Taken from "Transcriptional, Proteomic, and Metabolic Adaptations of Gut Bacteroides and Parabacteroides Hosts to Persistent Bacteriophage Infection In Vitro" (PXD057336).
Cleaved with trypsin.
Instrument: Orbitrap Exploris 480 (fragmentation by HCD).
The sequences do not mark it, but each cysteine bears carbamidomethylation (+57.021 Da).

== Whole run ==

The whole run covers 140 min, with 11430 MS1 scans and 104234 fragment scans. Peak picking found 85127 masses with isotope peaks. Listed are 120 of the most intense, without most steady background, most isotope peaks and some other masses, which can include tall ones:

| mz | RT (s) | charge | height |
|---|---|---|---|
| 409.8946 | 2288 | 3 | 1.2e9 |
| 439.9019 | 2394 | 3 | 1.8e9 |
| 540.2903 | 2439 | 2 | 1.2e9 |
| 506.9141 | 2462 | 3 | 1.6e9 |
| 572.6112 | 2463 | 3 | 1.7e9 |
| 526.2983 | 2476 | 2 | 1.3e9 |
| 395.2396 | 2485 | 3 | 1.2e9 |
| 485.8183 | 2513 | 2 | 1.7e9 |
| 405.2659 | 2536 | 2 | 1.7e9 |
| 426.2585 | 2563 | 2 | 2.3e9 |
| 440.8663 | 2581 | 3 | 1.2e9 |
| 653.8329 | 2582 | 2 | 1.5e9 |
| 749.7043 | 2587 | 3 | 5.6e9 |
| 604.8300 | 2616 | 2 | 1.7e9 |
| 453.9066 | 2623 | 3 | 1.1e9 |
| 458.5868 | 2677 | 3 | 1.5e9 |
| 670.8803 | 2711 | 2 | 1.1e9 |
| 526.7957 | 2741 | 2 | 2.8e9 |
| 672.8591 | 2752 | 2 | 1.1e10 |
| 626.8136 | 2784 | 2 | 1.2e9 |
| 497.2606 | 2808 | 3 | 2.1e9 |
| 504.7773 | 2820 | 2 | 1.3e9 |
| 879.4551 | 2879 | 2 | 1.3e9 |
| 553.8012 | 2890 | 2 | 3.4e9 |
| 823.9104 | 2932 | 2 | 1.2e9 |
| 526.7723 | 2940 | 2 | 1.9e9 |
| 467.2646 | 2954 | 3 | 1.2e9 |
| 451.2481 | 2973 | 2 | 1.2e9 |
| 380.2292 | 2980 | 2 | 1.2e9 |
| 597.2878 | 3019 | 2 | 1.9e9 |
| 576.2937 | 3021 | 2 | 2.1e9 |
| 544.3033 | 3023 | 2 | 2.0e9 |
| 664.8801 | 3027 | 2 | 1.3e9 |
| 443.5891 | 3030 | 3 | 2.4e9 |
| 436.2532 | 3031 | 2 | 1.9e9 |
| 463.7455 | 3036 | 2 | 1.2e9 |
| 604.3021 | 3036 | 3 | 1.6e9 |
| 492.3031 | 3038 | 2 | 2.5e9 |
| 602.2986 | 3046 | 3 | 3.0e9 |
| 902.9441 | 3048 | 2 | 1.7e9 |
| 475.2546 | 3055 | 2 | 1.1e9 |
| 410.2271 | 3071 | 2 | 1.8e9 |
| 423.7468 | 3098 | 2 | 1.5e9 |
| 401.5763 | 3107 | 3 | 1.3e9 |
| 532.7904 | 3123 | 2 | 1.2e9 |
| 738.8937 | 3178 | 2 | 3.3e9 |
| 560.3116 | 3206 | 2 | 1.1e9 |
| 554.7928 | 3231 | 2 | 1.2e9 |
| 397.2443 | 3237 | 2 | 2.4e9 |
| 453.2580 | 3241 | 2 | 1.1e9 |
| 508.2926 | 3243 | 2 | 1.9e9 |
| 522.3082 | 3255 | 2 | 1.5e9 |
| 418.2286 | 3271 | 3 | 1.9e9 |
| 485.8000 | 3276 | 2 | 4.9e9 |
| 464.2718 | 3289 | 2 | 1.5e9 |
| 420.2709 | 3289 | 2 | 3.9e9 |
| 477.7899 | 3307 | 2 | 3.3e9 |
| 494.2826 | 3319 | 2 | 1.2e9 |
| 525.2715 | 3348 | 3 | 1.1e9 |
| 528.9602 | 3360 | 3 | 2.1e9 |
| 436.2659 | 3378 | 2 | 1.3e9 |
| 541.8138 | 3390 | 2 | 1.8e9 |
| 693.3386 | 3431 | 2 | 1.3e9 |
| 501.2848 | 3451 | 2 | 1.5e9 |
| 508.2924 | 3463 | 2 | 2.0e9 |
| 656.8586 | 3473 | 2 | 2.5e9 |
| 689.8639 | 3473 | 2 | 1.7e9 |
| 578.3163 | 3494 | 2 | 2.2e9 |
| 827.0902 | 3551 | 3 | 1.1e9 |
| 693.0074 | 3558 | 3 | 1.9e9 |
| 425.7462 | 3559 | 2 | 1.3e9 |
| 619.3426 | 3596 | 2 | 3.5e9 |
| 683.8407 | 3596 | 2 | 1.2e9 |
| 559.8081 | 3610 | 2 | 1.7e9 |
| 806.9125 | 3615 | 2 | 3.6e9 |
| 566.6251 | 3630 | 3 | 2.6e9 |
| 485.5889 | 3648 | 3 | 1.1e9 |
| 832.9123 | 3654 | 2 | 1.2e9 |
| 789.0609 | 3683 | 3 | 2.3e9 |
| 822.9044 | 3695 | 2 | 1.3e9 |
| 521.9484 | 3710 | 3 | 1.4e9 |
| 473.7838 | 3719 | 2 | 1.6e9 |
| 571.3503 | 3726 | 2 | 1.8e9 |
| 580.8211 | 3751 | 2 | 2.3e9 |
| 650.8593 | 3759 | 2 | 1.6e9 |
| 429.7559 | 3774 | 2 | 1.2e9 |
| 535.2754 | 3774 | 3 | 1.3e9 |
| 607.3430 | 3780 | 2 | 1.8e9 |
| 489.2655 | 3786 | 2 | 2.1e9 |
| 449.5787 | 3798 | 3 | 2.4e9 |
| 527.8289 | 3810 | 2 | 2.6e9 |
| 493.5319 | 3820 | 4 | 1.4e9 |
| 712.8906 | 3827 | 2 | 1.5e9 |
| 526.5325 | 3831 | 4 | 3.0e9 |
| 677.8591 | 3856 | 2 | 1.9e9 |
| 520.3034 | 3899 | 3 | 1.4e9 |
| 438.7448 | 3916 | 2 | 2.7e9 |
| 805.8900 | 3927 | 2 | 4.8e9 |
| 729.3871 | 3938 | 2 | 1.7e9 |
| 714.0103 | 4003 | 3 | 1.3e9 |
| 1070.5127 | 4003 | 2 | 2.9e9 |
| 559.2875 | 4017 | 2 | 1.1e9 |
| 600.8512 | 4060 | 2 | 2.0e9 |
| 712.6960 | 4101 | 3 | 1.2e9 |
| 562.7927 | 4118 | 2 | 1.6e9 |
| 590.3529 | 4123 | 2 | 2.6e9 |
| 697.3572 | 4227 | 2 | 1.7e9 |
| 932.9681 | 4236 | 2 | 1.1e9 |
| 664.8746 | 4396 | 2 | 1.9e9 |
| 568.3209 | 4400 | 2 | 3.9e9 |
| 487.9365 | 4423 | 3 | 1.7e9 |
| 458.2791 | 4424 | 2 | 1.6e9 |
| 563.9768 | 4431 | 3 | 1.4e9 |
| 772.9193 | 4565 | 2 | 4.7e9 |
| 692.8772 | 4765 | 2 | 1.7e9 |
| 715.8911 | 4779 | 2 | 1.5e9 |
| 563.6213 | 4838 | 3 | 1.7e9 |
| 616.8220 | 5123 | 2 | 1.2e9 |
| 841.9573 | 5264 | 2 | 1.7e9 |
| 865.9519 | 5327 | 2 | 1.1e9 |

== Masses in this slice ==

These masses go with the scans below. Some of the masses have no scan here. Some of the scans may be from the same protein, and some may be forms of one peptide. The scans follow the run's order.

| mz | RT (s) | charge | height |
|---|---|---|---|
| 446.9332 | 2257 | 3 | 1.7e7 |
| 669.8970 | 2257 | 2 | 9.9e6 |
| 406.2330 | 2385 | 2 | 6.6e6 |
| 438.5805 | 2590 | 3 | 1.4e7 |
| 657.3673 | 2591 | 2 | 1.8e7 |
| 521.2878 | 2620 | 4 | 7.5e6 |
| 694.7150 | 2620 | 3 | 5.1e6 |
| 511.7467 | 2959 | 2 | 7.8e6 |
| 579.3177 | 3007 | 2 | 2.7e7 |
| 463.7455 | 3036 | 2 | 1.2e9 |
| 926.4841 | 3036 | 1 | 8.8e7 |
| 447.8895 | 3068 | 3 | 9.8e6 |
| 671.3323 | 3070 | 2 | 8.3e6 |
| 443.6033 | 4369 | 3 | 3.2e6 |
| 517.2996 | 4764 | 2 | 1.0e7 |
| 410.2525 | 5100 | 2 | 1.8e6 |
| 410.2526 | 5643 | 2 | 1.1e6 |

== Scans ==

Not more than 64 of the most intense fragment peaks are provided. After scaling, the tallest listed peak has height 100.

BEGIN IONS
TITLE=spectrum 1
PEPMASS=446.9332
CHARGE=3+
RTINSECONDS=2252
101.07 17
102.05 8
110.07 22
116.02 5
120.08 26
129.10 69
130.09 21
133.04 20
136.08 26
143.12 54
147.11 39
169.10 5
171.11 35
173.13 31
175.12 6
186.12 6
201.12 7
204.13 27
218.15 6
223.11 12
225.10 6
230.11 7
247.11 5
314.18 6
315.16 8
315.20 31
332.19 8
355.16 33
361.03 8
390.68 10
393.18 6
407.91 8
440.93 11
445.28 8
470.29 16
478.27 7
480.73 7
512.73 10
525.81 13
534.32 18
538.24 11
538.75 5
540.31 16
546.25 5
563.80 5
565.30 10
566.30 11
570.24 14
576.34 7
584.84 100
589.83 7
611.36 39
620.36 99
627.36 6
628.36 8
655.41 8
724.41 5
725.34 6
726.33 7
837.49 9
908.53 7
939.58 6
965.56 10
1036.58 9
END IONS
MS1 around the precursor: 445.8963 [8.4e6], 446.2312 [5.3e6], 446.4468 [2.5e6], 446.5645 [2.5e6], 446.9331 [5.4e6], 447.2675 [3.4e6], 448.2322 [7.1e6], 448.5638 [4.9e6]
Peak assignments:
ion	m/z
y1	147.11
y2	204.13
y3	332.19
y4	445.28
y6	655.41
y8	939.58
y8^2	470.29
y9^2	534.32
y10^2	584.84
y11^2	620.36
b2	171.11
y1-18	129.10
y1-17	130.09
y2-18	186.12
y3-18	314.18
y3-17	315.16
y9-17^2	525.81
y11-18^2	611.36
a2	143.12
p-18^3	440.93
int TQ	230.11
immonium Q	101.07
Candidate peptides:
1. VATQQRPILQGK: confident
Source protein: Shikimate kinase (aroK, A0A414LE13, Bacteroides intestinalis)
Further peaks fit a co-eluting peptide: KPGSIGACSYPAK (3+, m/z 445.90): y2 218.15, y3 315.20, y4 478.27, b6 540.31, y5 565.30

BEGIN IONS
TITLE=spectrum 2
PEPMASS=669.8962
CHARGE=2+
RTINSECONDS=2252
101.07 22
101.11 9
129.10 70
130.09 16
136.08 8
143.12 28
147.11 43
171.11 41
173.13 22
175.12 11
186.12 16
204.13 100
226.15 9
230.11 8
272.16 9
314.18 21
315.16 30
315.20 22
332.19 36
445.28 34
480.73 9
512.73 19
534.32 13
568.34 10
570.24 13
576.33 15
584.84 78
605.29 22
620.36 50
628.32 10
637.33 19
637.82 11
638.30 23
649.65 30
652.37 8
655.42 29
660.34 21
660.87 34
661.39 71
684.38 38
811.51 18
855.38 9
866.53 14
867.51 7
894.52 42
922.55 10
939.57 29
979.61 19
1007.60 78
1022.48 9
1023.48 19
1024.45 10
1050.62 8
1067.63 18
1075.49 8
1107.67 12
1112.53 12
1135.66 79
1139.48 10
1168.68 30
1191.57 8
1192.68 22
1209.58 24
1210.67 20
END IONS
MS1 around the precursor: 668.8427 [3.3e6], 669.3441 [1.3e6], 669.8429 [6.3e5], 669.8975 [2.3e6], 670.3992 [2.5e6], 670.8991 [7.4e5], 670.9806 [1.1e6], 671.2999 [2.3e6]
The same neutral mass as scan 1, at another charge and at about the same time. Shared peaks include scan 1's y2, y3, y4, y6, y8, y9^2, y10^2 and y11^2.
Peak assignments:
ion	m/z
y1	147.11
y2	204.13
y3	332.19
y4	445.28
y6	655.42
y7	811.51
y8	939.57
y9	1067.63
y9^2	534.32
y10	1168.68
y10^2	584.84
y11^2	620.36
b2	171.11
b3	272.16
b6	684.38
b8	894.52
b9	1007.60
b10	1135.66
b10^2	568.34
b11	1192.68
y1-18	129.10
y1-17	130.09
y2-18	186.12
y3-18	314.18
y3-17	315.16
y8-17	922.55
y10-17^2	576.33
a2	143.12
a9	979.61
a10	1107.67
int TQ	230.11
immonium Q	101.07
immonium K	101.11
Candidate peptides:
1. VATQQRPILQGK: confident
Source protein: Shikimate kinase (aroK, A0A414LE13, Bacteroides intestinalis)

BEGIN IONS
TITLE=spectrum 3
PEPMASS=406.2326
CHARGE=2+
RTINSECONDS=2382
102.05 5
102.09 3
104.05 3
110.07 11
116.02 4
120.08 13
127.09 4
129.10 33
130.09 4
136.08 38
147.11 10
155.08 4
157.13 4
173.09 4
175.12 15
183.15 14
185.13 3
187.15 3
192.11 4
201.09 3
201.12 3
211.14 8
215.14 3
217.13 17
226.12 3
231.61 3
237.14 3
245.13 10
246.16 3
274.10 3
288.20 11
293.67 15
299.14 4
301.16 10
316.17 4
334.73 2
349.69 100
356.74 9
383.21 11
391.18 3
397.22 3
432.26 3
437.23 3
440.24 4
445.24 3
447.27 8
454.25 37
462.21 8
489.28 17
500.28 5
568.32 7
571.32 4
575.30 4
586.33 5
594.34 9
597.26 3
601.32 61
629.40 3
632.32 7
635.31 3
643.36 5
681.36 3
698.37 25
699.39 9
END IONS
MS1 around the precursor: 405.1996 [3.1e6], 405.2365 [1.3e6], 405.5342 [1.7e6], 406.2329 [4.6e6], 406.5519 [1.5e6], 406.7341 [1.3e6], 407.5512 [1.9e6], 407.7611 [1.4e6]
Peak assignments:
ion	m/z
y1	175.12
y2	246.16
y3	383.21
y4	454.25
y5	601.32
y5^2	301.16
y6	698.37
y6^2	349.69
b2	211.14
y4-17	437.23
a2	183.15
int PF-28	217.13
int PF	245.13
immonium H	110.07
immonium F	120.08
Candidate peptides:
1. LPFAHAR: confident
Source protein: a variant or close relative of Thiol peroxidase (tpx, A0A412XU27, Bacteroides intestinalis)

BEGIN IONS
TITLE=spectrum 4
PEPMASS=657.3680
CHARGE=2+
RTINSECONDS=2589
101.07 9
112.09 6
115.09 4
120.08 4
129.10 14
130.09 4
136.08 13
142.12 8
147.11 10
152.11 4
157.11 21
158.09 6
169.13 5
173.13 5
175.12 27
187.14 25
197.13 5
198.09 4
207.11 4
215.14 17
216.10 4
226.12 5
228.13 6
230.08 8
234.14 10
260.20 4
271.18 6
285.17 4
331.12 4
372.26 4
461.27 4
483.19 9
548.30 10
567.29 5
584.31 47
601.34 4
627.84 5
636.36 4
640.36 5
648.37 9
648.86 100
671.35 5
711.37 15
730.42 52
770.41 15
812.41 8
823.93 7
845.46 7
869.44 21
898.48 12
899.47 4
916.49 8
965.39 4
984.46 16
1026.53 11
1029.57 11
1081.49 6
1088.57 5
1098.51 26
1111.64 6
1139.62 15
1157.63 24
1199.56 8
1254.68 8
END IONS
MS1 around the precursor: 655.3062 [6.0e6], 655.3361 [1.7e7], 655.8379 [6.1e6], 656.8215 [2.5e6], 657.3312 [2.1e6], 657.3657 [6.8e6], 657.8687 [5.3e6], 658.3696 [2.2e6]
Peak assignments:
ion	m/z
y1	175.12
y6	730.42
y8	916.49
y9	1029.57
y10	1157.63
b2	285.17
b5	584.31
b6	671.35
b7	770.41
b8	898.48
b9	1026.53
b10	1139.62
y1-18	157.11
y1-17	158.09
y2-17	271.18
b5-17	567.29
p-18^2	648.37
p-17^2	648.86
int VQ	228.13
immonium Q	101.07
immonium R-17	112.09
Candidate peptides:
1. RQIADSVQQLR: confident
Source protein: Shikimate kinase (aroK, A0A414LE13, Bacteroides intestinalis)
Further peaks fit a co-eluting peptide: LTNDGTYSNLSK (2+, m/z 656.82): y1 147.11, b2 215.14, y2 234.14, y4 461.27, y5 548.30, y6 711.37, y7 812.41, y8 869.44, y9 984.46, y10 1098.51, y11 1199.56

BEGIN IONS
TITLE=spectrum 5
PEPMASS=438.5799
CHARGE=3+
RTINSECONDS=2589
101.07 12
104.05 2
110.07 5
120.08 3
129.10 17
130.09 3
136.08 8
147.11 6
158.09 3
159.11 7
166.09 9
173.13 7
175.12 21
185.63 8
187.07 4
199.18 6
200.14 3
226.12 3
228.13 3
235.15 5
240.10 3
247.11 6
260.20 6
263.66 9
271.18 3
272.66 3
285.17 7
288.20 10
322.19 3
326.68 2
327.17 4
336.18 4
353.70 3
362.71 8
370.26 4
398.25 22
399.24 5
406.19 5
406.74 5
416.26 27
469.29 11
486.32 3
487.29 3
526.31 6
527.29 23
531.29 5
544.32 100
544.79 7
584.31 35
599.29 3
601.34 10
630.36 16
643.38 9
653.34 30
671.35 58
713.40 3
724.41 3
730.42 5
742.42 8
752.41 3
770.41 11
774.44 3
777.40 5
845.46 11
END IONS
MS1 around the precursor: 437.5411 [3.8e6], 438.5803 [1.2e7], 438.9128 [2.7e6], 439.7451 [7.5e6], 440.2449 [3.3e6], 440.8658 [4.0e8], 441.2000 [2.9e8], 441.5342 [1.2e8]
The same neutral mass as scan 4, at another charge and at about the same time. The peaks in common include scan 4's b2, b5, b6, b7, y1 and y6.
Peak assignments:
ion	m/z
y1	175.12
y2	288.20
y3	416.26
y4	544.32
y4^2	272.66
y6	730.42
y7	845.46
b2	285.17
b3	398.25
b4	469.29
b4^2	235.15
b5	584.31
b6	671.35
b6^2	336.18
b7	770.41
y1-17	158.09
y2-17	271.18
y4-18	526.31
y4-17	527.29
b6-18	653.34
b6-18^2	327.17
b7-18	752.41
a3	370.26
a7	742.42
int AD	187.07
int VQ-28	200.14
int VQ	228.13
immonium Q	101.07
Candidate peptides:
1. RQIADSVQQLR: confident
Source protein: Shikimate kinase (aroK, A0A414LE13, Bacteroides intestinalis)

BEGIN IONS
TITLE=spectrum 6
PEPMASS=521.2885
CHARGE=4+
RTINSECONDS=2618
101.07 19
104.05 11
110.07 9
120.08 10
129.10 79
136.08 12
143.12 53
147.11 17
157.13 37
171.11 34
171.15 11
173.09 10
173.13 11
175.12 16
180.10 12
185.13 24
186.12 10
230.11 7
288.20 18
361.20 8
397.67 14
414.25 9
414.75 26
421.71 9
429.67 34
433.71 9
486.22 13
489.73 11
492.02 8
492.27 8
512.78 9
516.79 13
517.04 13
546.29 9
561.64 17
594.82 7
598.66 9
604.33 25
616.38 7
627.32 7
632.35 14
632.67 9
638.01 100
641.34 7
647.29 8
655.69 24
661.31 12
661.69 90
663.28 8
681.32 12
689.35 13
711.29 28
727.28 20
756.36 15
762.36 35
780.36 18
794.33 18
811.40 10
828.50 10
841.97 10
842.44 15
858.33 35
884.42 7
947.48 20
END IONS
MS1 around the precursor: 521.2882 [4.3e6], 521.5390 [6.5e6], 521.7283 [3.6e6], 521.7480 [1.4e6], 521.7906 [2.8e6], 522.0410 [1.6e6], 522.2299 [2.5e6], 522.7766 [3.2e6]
Compared with scan 1, the neutral mass is about 743.35 Da heavier. Shared peaks include scan 1's b2. Moved by the same mass, divided by the ion's charge: scan 1's y2 to 947.48 (y8 here), y8^2 to 841.97 (y14^2 here).
Peak assignments:
ion	m/z
y1	175.12
y2	288.20
y4	546.29
y5	661.31
y6	762.36
y8	947.48
y10^2	594.82
y14^2	841.97
y14^3	561.64
y15^3	604.33
y16^3	638.01
y17^3	661.69
b2	171.11
a2	143.12
p-18^4	516.79
p-17^4	517.04
immonium Q	101.07
Candidate peptides:
1. VATQQRPILQGKTDEELR: confident
Source protein: Shikimate kinase (aroK, A0A414LE13, Bacteroides intestinalis)

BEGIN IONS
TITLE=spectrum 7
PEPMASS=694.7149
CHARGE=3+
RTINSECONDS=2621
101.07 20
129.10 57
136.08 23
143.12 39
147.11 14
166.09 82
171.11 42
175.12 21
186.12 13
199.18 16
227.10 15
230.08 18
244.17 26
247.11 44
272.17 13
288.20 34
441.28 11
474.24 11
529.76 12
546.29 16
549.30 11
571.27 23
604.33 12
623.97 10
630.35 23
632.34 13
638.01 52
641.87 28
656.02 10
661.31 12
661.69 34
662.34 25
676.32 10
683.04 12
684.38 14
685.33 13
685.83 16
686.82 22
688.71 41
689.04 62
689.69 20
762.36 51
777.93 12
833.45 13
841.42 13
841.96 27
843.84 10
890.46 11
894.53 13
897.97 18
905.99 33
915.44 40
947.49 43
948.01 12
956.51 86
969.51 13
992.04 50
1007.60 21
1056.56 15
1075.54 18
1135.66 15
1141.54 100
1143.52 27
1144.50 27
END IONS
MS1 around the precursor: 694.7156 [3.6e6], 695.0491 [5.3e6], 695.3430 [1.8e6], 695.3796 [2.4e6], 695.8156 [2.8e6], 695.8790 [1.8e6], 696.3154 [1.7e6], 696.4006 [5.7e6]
The same neutral mass as scan 6, in a different charge state and at about the same time. The peaks in common include that scan's y4, y5, y6, y8, y14^2, y15^3, y16^3 and y17^3.
Peak assignments:
ion	m/z
y1	175.12
y2	288.20
y4	546.29
y5	661.31
y6	762.36
y7	890.46
y8	947.49
y8^2	474.24
y9	1075.54
y13^2	777.93
y14^2	841.96
y15^2	905.99
y15^3	604.33
y16^2	956.51
y16^3	638.01
y17^2	992.04
y17^3	661.69
b2	171.11
b6	684.38
b8	894.53
b9	1007.60
b10	1135.66
b15^2	833.45
b16^2	897.97
y9-17^2	529.76
y16-17^2	948.01
a2	143.12
a3	244.17
p-18^3	688.71
p-17^3	689.04
int GK	186.12
immonium Q	101.07
Candidate peptides:
1. VATQQRPILQGKTDEELR: confident
Source protein: Shikimate kinase (aroK, A0A414LE13, Bacteroides intestinalis)

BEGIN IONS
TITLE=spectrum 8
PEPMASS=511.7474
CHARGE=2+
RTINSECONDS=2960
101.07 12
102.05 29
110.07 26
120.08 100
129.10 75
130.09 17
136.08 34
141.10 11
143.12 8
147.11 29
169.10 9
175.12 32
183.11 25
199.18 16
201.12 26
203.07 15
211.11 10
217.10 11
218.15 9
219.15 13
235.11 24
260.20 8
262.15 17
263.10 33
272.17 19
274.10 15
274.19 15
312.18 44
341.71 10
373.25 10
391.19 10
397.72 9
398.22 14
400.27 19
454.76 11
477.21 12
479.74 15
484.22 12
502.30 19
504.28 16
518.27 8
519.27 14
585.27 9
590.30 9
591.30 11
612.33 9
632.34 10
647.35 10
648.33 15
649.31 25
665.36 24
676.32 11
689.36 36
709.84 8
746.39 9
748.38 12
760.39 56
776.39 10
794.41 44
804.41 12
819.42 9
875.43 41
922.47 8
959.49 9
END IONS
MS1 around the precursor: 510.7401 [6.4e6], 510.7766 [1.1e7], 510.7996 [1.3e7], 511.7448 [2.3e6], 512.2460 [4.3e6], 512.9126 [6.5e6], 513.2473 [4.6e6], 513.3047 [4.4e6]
Peak assignments:
ion	m/z
y1	175.12
y2	262.15
y3	391.19
y4	504.28
y5	632.34
y6	689.36
y7	760.39
y8	875.43
b2	263.10
a2	235.11
immonium Q	101.07
immonium E	102.05
immonium F	120.08
Candidate peptides:
1. FDAGQLESR: confident
Source protein: Shikimate kinase (aroK, A0A414LE13, Bacteroides intestinalis)

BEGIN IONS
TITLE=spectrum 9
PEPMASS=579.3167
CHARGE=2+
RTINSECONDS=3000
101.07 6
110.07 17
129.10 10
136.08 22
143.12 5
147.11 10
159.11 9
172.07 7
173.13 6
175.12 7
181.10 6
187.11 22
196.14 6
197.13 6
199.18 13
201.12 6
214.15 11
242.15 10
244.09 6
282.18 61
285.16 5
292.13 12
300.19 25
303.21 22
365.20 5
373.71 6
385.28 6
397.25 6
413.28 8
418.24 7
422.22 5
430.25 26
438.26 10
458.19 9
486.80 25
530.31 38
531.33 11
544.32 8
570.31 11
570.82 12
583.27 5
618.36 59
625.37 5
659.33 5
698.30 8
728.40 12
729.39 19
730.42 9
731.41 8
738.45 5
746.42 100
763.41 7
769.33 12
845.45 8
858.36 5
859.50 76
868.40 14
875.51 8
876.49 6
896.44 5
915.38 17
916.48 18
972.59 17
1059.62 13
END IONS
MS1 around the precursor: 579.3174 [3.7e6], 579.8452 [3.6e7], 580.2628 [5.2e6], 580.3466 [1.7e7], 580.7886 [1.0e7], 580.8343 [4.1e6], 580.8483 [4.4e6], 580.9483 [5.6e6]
Relative to scan 5, the neutral mass is about 156.10 Da lighter. Recurring here: that scan's y1, y4, y6 and y7. Moved by the same mass: that scan's b3 to 242.15 (b2 here).
Peak assignments:
ion	m/z
y1	175.12
y4	544.32
y6	730.42
y7	845.45
y8	916.48
b2	242.15
a1	101.07
a2	214.15
p-18^2	570.31
Candidate peptides:
1. QIADSVQQLR: probable
Source protein: Shikimate kinase (aroK, A0A414LE13, Bacteroides intestinalis)
Further peaks fit a co-eluting peptide: VSIIQSIDRK (2+, m/z 579.85): y1 147.11, b2 187.11, b3 300.19, y2 303.21, b4 413.28, y3 418.24, y4 531.33, y5 618.36, y6 746.42, y7 859.50, y8 972.59, y9 1059.62

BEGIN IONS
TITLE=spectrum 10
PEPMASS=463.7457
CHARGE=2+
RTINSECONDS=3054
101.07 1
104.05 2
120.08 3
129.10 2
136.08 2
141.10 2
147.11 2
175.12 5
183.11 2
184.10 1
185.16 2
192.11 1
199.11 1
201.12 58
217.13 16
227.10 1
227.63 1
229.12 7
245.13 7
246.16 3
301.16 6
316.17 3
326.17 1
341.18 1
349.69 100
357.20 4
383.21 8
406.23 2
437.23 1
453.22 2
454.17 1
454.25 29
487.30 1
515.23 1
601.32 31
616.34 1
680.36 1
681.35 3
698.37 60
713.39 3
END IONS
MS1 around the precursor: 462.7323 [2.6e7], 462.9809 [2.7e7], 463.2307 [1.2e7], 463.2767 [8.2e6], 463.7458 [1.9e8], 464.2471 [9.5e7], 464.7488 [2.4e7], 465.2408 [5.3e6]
Relative to scan 3, the neutral mass is about 115.03 Da heavier. The peaks in common include scan 3's y1, y2, y3, y4, y5, y5^2, y6 and y6^2. Moved by the same mass: scan 3's b2 to 326.17 (b3 here).
Peak assignments:
ion	m/z
y1	175.12
y2	246.16
y3	383.21
y4	454.25
y4^2	227.63
y5	601.32
y5^2	301.16
y6	698.37
y6^2	349.69
y7^2	406.23
b2	229.12
b3	326.17
y4-17	437.23
a2	201.12
int PF-28	217.13
int PF	245.13
int PFA	316.17
int PFAH	453.22
immonium F	120.08
Candidate peptides:
1. DLPFAHAR: confident
Source protein: a variant or close relative of Thiol peroxidase (tpx, A0A412XU27, Bacteroides intestinalis)

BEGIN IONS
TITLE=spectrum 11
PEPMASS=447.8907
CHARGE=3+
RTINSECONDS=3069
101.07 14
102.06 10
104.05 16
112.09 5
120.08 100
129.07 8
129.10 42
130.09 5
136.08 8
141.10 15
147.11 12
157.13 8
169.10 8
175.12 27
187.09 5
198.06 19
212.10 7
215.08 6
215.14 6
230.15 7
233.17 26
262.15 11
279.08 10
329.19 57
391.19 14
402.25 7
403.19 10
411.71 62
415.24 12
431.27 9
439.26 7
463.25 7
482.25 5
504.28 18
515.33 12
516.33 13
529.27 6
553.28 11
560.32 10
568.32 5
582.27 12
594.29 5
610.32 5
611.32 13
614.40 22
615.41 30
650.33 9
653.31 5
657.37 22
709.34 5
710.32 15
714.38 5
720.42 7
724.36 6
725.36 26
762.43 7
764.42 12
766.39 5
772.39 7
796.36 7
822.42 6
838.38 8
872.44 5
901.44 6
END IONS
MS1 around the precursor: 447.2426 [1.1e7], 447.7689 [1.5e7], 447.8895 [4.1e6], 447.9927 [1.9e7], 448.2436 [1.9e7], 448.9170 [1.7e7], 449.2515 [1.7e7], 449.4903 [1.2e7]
Compared with scan 8, this peptide measures about 319.17 Da heavier. The peaks in common include that scan's y1, y2, y3 and y4. Shifted by that mass: that scan's b2 to 582.27 (b4 here).
Peak assignments:
ion	m/z
y1	175.12
y2	262.15
y3	391.19
y4	504.28
b4	582.27
b5	653.31
b6	710.32
b7	838.38
immonium Q	101.07
immonium E	102.06
immonium R-17	112.09
immonium F	120.08
immonium Y	136.08
Candidate peptides:
1. YRFDAGQLESR: confident
Source protein: Shikimate kinase (aroK, A0A414LE13, Bacteroides intestinalis)
Further peaks fit a co-eluting peptide: FLTKLEGVEDPEQKR (4+, m/z 447.99): y3 431.27, y5 657.37, y6 772.39, y7 901.44

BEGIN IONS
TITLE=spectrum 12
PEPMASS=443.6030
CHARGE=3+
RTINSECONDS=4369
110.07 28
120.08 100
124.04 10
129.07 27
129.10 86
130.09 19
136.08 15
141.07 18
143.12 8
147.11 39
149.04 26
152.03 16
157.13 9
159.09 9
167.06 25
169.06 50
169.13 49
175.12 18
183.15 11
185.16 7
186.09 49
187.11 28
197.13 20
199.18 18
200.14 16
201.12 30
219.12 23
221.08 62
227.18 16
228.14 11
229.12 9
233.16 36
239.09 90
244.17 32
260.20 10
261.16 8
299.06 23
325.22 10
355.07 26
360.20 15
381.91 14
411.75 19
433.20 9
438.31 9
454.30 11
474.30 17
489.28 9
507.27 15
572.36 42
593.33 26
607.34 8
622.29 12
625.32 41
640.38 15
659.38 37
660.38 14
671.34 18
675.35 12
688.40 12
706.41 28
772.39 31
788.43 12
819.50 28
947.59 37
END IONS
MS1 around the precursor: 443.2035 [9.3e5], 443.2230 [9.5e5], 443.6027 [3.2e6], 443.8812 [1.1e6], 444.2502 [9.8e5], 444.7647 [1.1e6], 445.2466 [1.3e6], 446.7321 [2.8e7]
Peak assignments:
ion	m/z
y1	147.11
y2	260.20
y5	593.33
y6	706.41
y7	819.50
y8	947.59
y8^2	474.30
y10^2	572.36
y10^3	381.91
b2	186.09
y1-18	129.10
y1-17	130.09
y6-18	688.40
b2-17	169.06
int PVK	325.22
int PVKI	438.31
immonium F	120.08
Candidate peptides:
1. GQPVKIIGEFIK: confident
Source protein: Thiol peroxidase (tpx, A0A412XU27, Bacteroides intestinalis)

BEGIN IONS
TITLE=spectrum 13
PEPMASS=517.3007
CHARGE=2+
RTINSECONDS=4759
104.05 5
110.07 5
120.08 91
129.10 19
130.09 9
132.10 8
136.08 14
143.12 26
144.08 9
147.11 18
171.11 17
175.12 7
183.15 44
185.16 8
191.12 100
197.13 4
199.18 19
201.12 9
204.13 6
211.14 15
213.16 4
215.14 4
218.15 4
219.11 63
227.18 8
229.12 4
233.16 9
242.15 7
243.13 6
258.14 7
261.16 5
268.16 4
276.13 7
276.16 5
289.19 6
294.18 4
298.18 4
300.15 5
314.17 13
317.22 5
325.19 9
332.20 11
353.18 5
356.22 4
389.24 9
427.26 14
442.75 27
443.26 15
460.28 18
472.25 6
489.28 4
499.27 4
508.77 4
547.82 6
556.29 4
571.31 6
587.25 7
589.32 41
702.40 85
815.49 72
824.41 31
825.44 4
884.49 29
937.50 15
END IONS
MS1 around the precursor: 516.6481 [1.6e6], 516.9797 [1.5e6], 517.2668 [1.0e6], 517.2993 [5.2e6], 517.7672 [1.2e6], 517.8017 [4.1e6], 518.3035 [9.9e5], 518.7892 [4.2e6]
Peak assignments:
ion	m/z
y1	147.11
y3	389.24
y4	460.28
y5	589.32
y6	702.40
y7	815.49
b2	219.11
b3	332.20
y1-18	129.10
y1-17	130.09
y2-18	258.14
y5-18	571.31
a2	191.12
int II-28	199.18
int IE-28	215.14
int II	227.18
int FI-28	233.16
int IE	243.13
int FI	261.16
int IEA	314.17
int IIE	356.22
int IIEA	427.26
immonium F	120.08
Candidate peptides:
1. AFIIEALEK: confident
Source protein: Shikimate kinase (aroK, A0A414LE13, Bacteroides intestinalis)

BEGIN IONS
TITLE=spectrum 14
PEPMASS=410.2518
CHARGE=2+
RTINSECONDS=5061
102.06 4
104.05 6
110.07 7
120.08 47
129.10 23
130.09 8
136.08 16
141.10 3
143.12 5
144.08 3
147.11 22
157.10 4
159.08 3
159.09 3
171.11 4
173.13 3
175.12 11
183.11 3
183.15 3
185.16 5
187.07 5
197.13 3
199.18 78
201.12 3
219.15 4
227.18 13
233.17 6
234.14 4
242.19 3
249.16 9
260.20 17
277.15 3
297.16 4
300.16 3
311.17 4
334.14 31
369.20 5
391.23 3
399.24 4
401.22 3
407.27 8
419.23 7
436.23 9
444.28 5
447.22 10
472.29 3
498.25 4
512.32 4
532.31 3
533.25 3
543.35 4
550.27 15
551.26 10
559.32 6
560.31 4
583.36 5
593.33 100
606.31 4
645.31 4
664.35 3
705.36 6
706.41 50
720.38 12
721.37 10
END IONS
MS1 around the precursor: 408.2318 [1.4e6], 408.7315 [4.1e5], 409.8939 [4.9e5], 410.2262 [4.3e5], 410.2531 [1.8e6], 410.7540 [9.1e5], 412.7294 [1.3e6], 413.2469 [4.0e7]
Against scan 12, the neutral mass is about 509.30 Da lighter. Shared peaks include that scan's y1, y2, y5 and y6.
Peak assignments:
ion	m/z
y1	147.11
y2	260.20
y3	407.27
y5	593.33
y6	706.41
b2	227.18
b5	560.31
y1-18	129.10
y1-17	130.09
y2-18	242.19
a2	199.18
a5	532.31
int IG-28	143.12
int GE-28	159.08
int IG	171.11
int GE	187.07
int IGE	300.16
int GEF	334.14
int IGEF	447.22
immonium E	102.06
immonium F	120.08
Candidate peptides:
1. IIGEFIK: confident
Source protein: Thiol peroxidase (tpx, A0A412XU27, Bacteroides intestinalis)

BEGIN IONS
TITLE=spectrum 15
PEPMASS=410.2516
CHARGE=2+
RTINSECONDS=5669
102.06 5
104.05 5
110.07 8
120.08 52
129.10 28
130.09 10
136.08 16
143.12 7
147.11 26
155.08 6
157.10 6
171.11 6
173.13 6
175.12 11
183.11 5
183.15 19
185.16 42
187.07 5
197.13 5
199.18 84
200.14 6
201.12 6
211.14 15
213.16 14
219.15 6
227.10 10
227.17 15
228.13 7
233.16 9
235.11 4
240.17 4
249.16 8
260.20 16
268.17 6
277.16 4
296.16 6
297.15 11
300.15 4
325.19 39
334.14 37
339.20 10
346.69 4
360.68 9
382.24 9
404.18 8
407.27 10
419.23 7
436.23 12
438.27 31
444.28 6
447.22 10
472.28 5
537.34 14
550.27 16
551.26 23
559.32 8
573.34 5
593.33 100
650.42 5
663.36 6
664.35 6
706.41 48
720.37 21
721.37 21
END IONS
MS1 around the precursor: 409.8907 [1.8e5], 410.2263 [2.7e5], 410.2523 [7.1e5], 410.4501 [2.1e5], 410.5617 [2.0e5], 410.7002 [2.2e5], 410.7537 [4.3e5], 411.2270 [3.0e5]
Same precursor as scan 14, but 10 min later. Recurring here: that scan's b2, y1, y2, y3, y5 and y6.
Peak assignments:
ion	m/z
y1	147.11
y2	260.20
y3	407.27
y5	593.33
y6	706.41
b2	227.17
y1-18	129.10
y1-17	130.09
a2	199.18
int IGE	300.15
int GEF	334.14
int IGEF	447.22
immonium E	102.06
immonium F	120.08
Candidate peptides:
1. IIGEFIK: confident
Source protein: Thiol peroxidase (tpx, A0A412XU27, Bacteroides intestinalis)

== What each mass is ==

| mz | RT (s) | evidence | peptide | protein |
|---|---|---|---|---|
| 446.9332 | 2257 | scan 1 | VATQQRPILQGK | aroK |
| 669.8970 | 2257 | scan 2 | VATQQRPILQGK | aroK |
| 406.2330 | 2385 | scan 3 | LPFAHAR | a variant or close relative of tpx |
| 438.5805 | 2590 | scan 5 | RQIADSVQQLR | aroK |
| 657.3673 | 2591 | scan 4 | RQIADSVQQLR | aroK |
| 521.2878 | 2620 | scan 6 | VATQQRPILQGKTDEELR | aroK |
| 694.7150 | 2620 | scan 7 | VATQQRPILQGKTDEELR | aroK |
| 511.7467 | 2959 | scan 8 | FDAGQLESR | aroK |
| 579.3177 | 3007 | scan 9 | QIADSVQQLR | aroK |
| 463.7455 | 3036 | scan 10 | DLPFAHAR | a variant or close relative of tpx |
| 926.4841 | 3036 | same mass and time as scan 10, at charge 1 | DLPFAHAR | a variant or close relative of tpx |
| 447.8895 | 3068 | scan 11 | YRFDAGQLESR | aroK |
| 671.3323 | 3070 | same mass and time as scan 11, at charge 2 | YRFDAGQLESR | aroK |
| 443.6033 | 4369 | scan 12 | GQPVKIIGEFIK | tpx |
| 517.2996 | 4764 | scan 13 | AFIIEALEK | aroK |
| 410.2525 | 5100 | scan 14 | IIGEFIK | tpx |
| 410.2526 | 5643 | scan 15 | IIGEFIK | tpx |

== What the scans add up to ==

- Scans 1, 2, 4, 5, 6, 7, 8, 9, 11 and 13: 7 peptides of Shikimate kinase (aroK, A0A414LE13, Bacteroides intestinalis). These scans cover residues 113-139 and 149-170 of its 175 residues.
- Scans 3, 10, 12, 14 and 15: 4 peptides of Thiol peroxidase (tpx, A0A412XU27, Bacteroides intestinalis) or of its close relatives.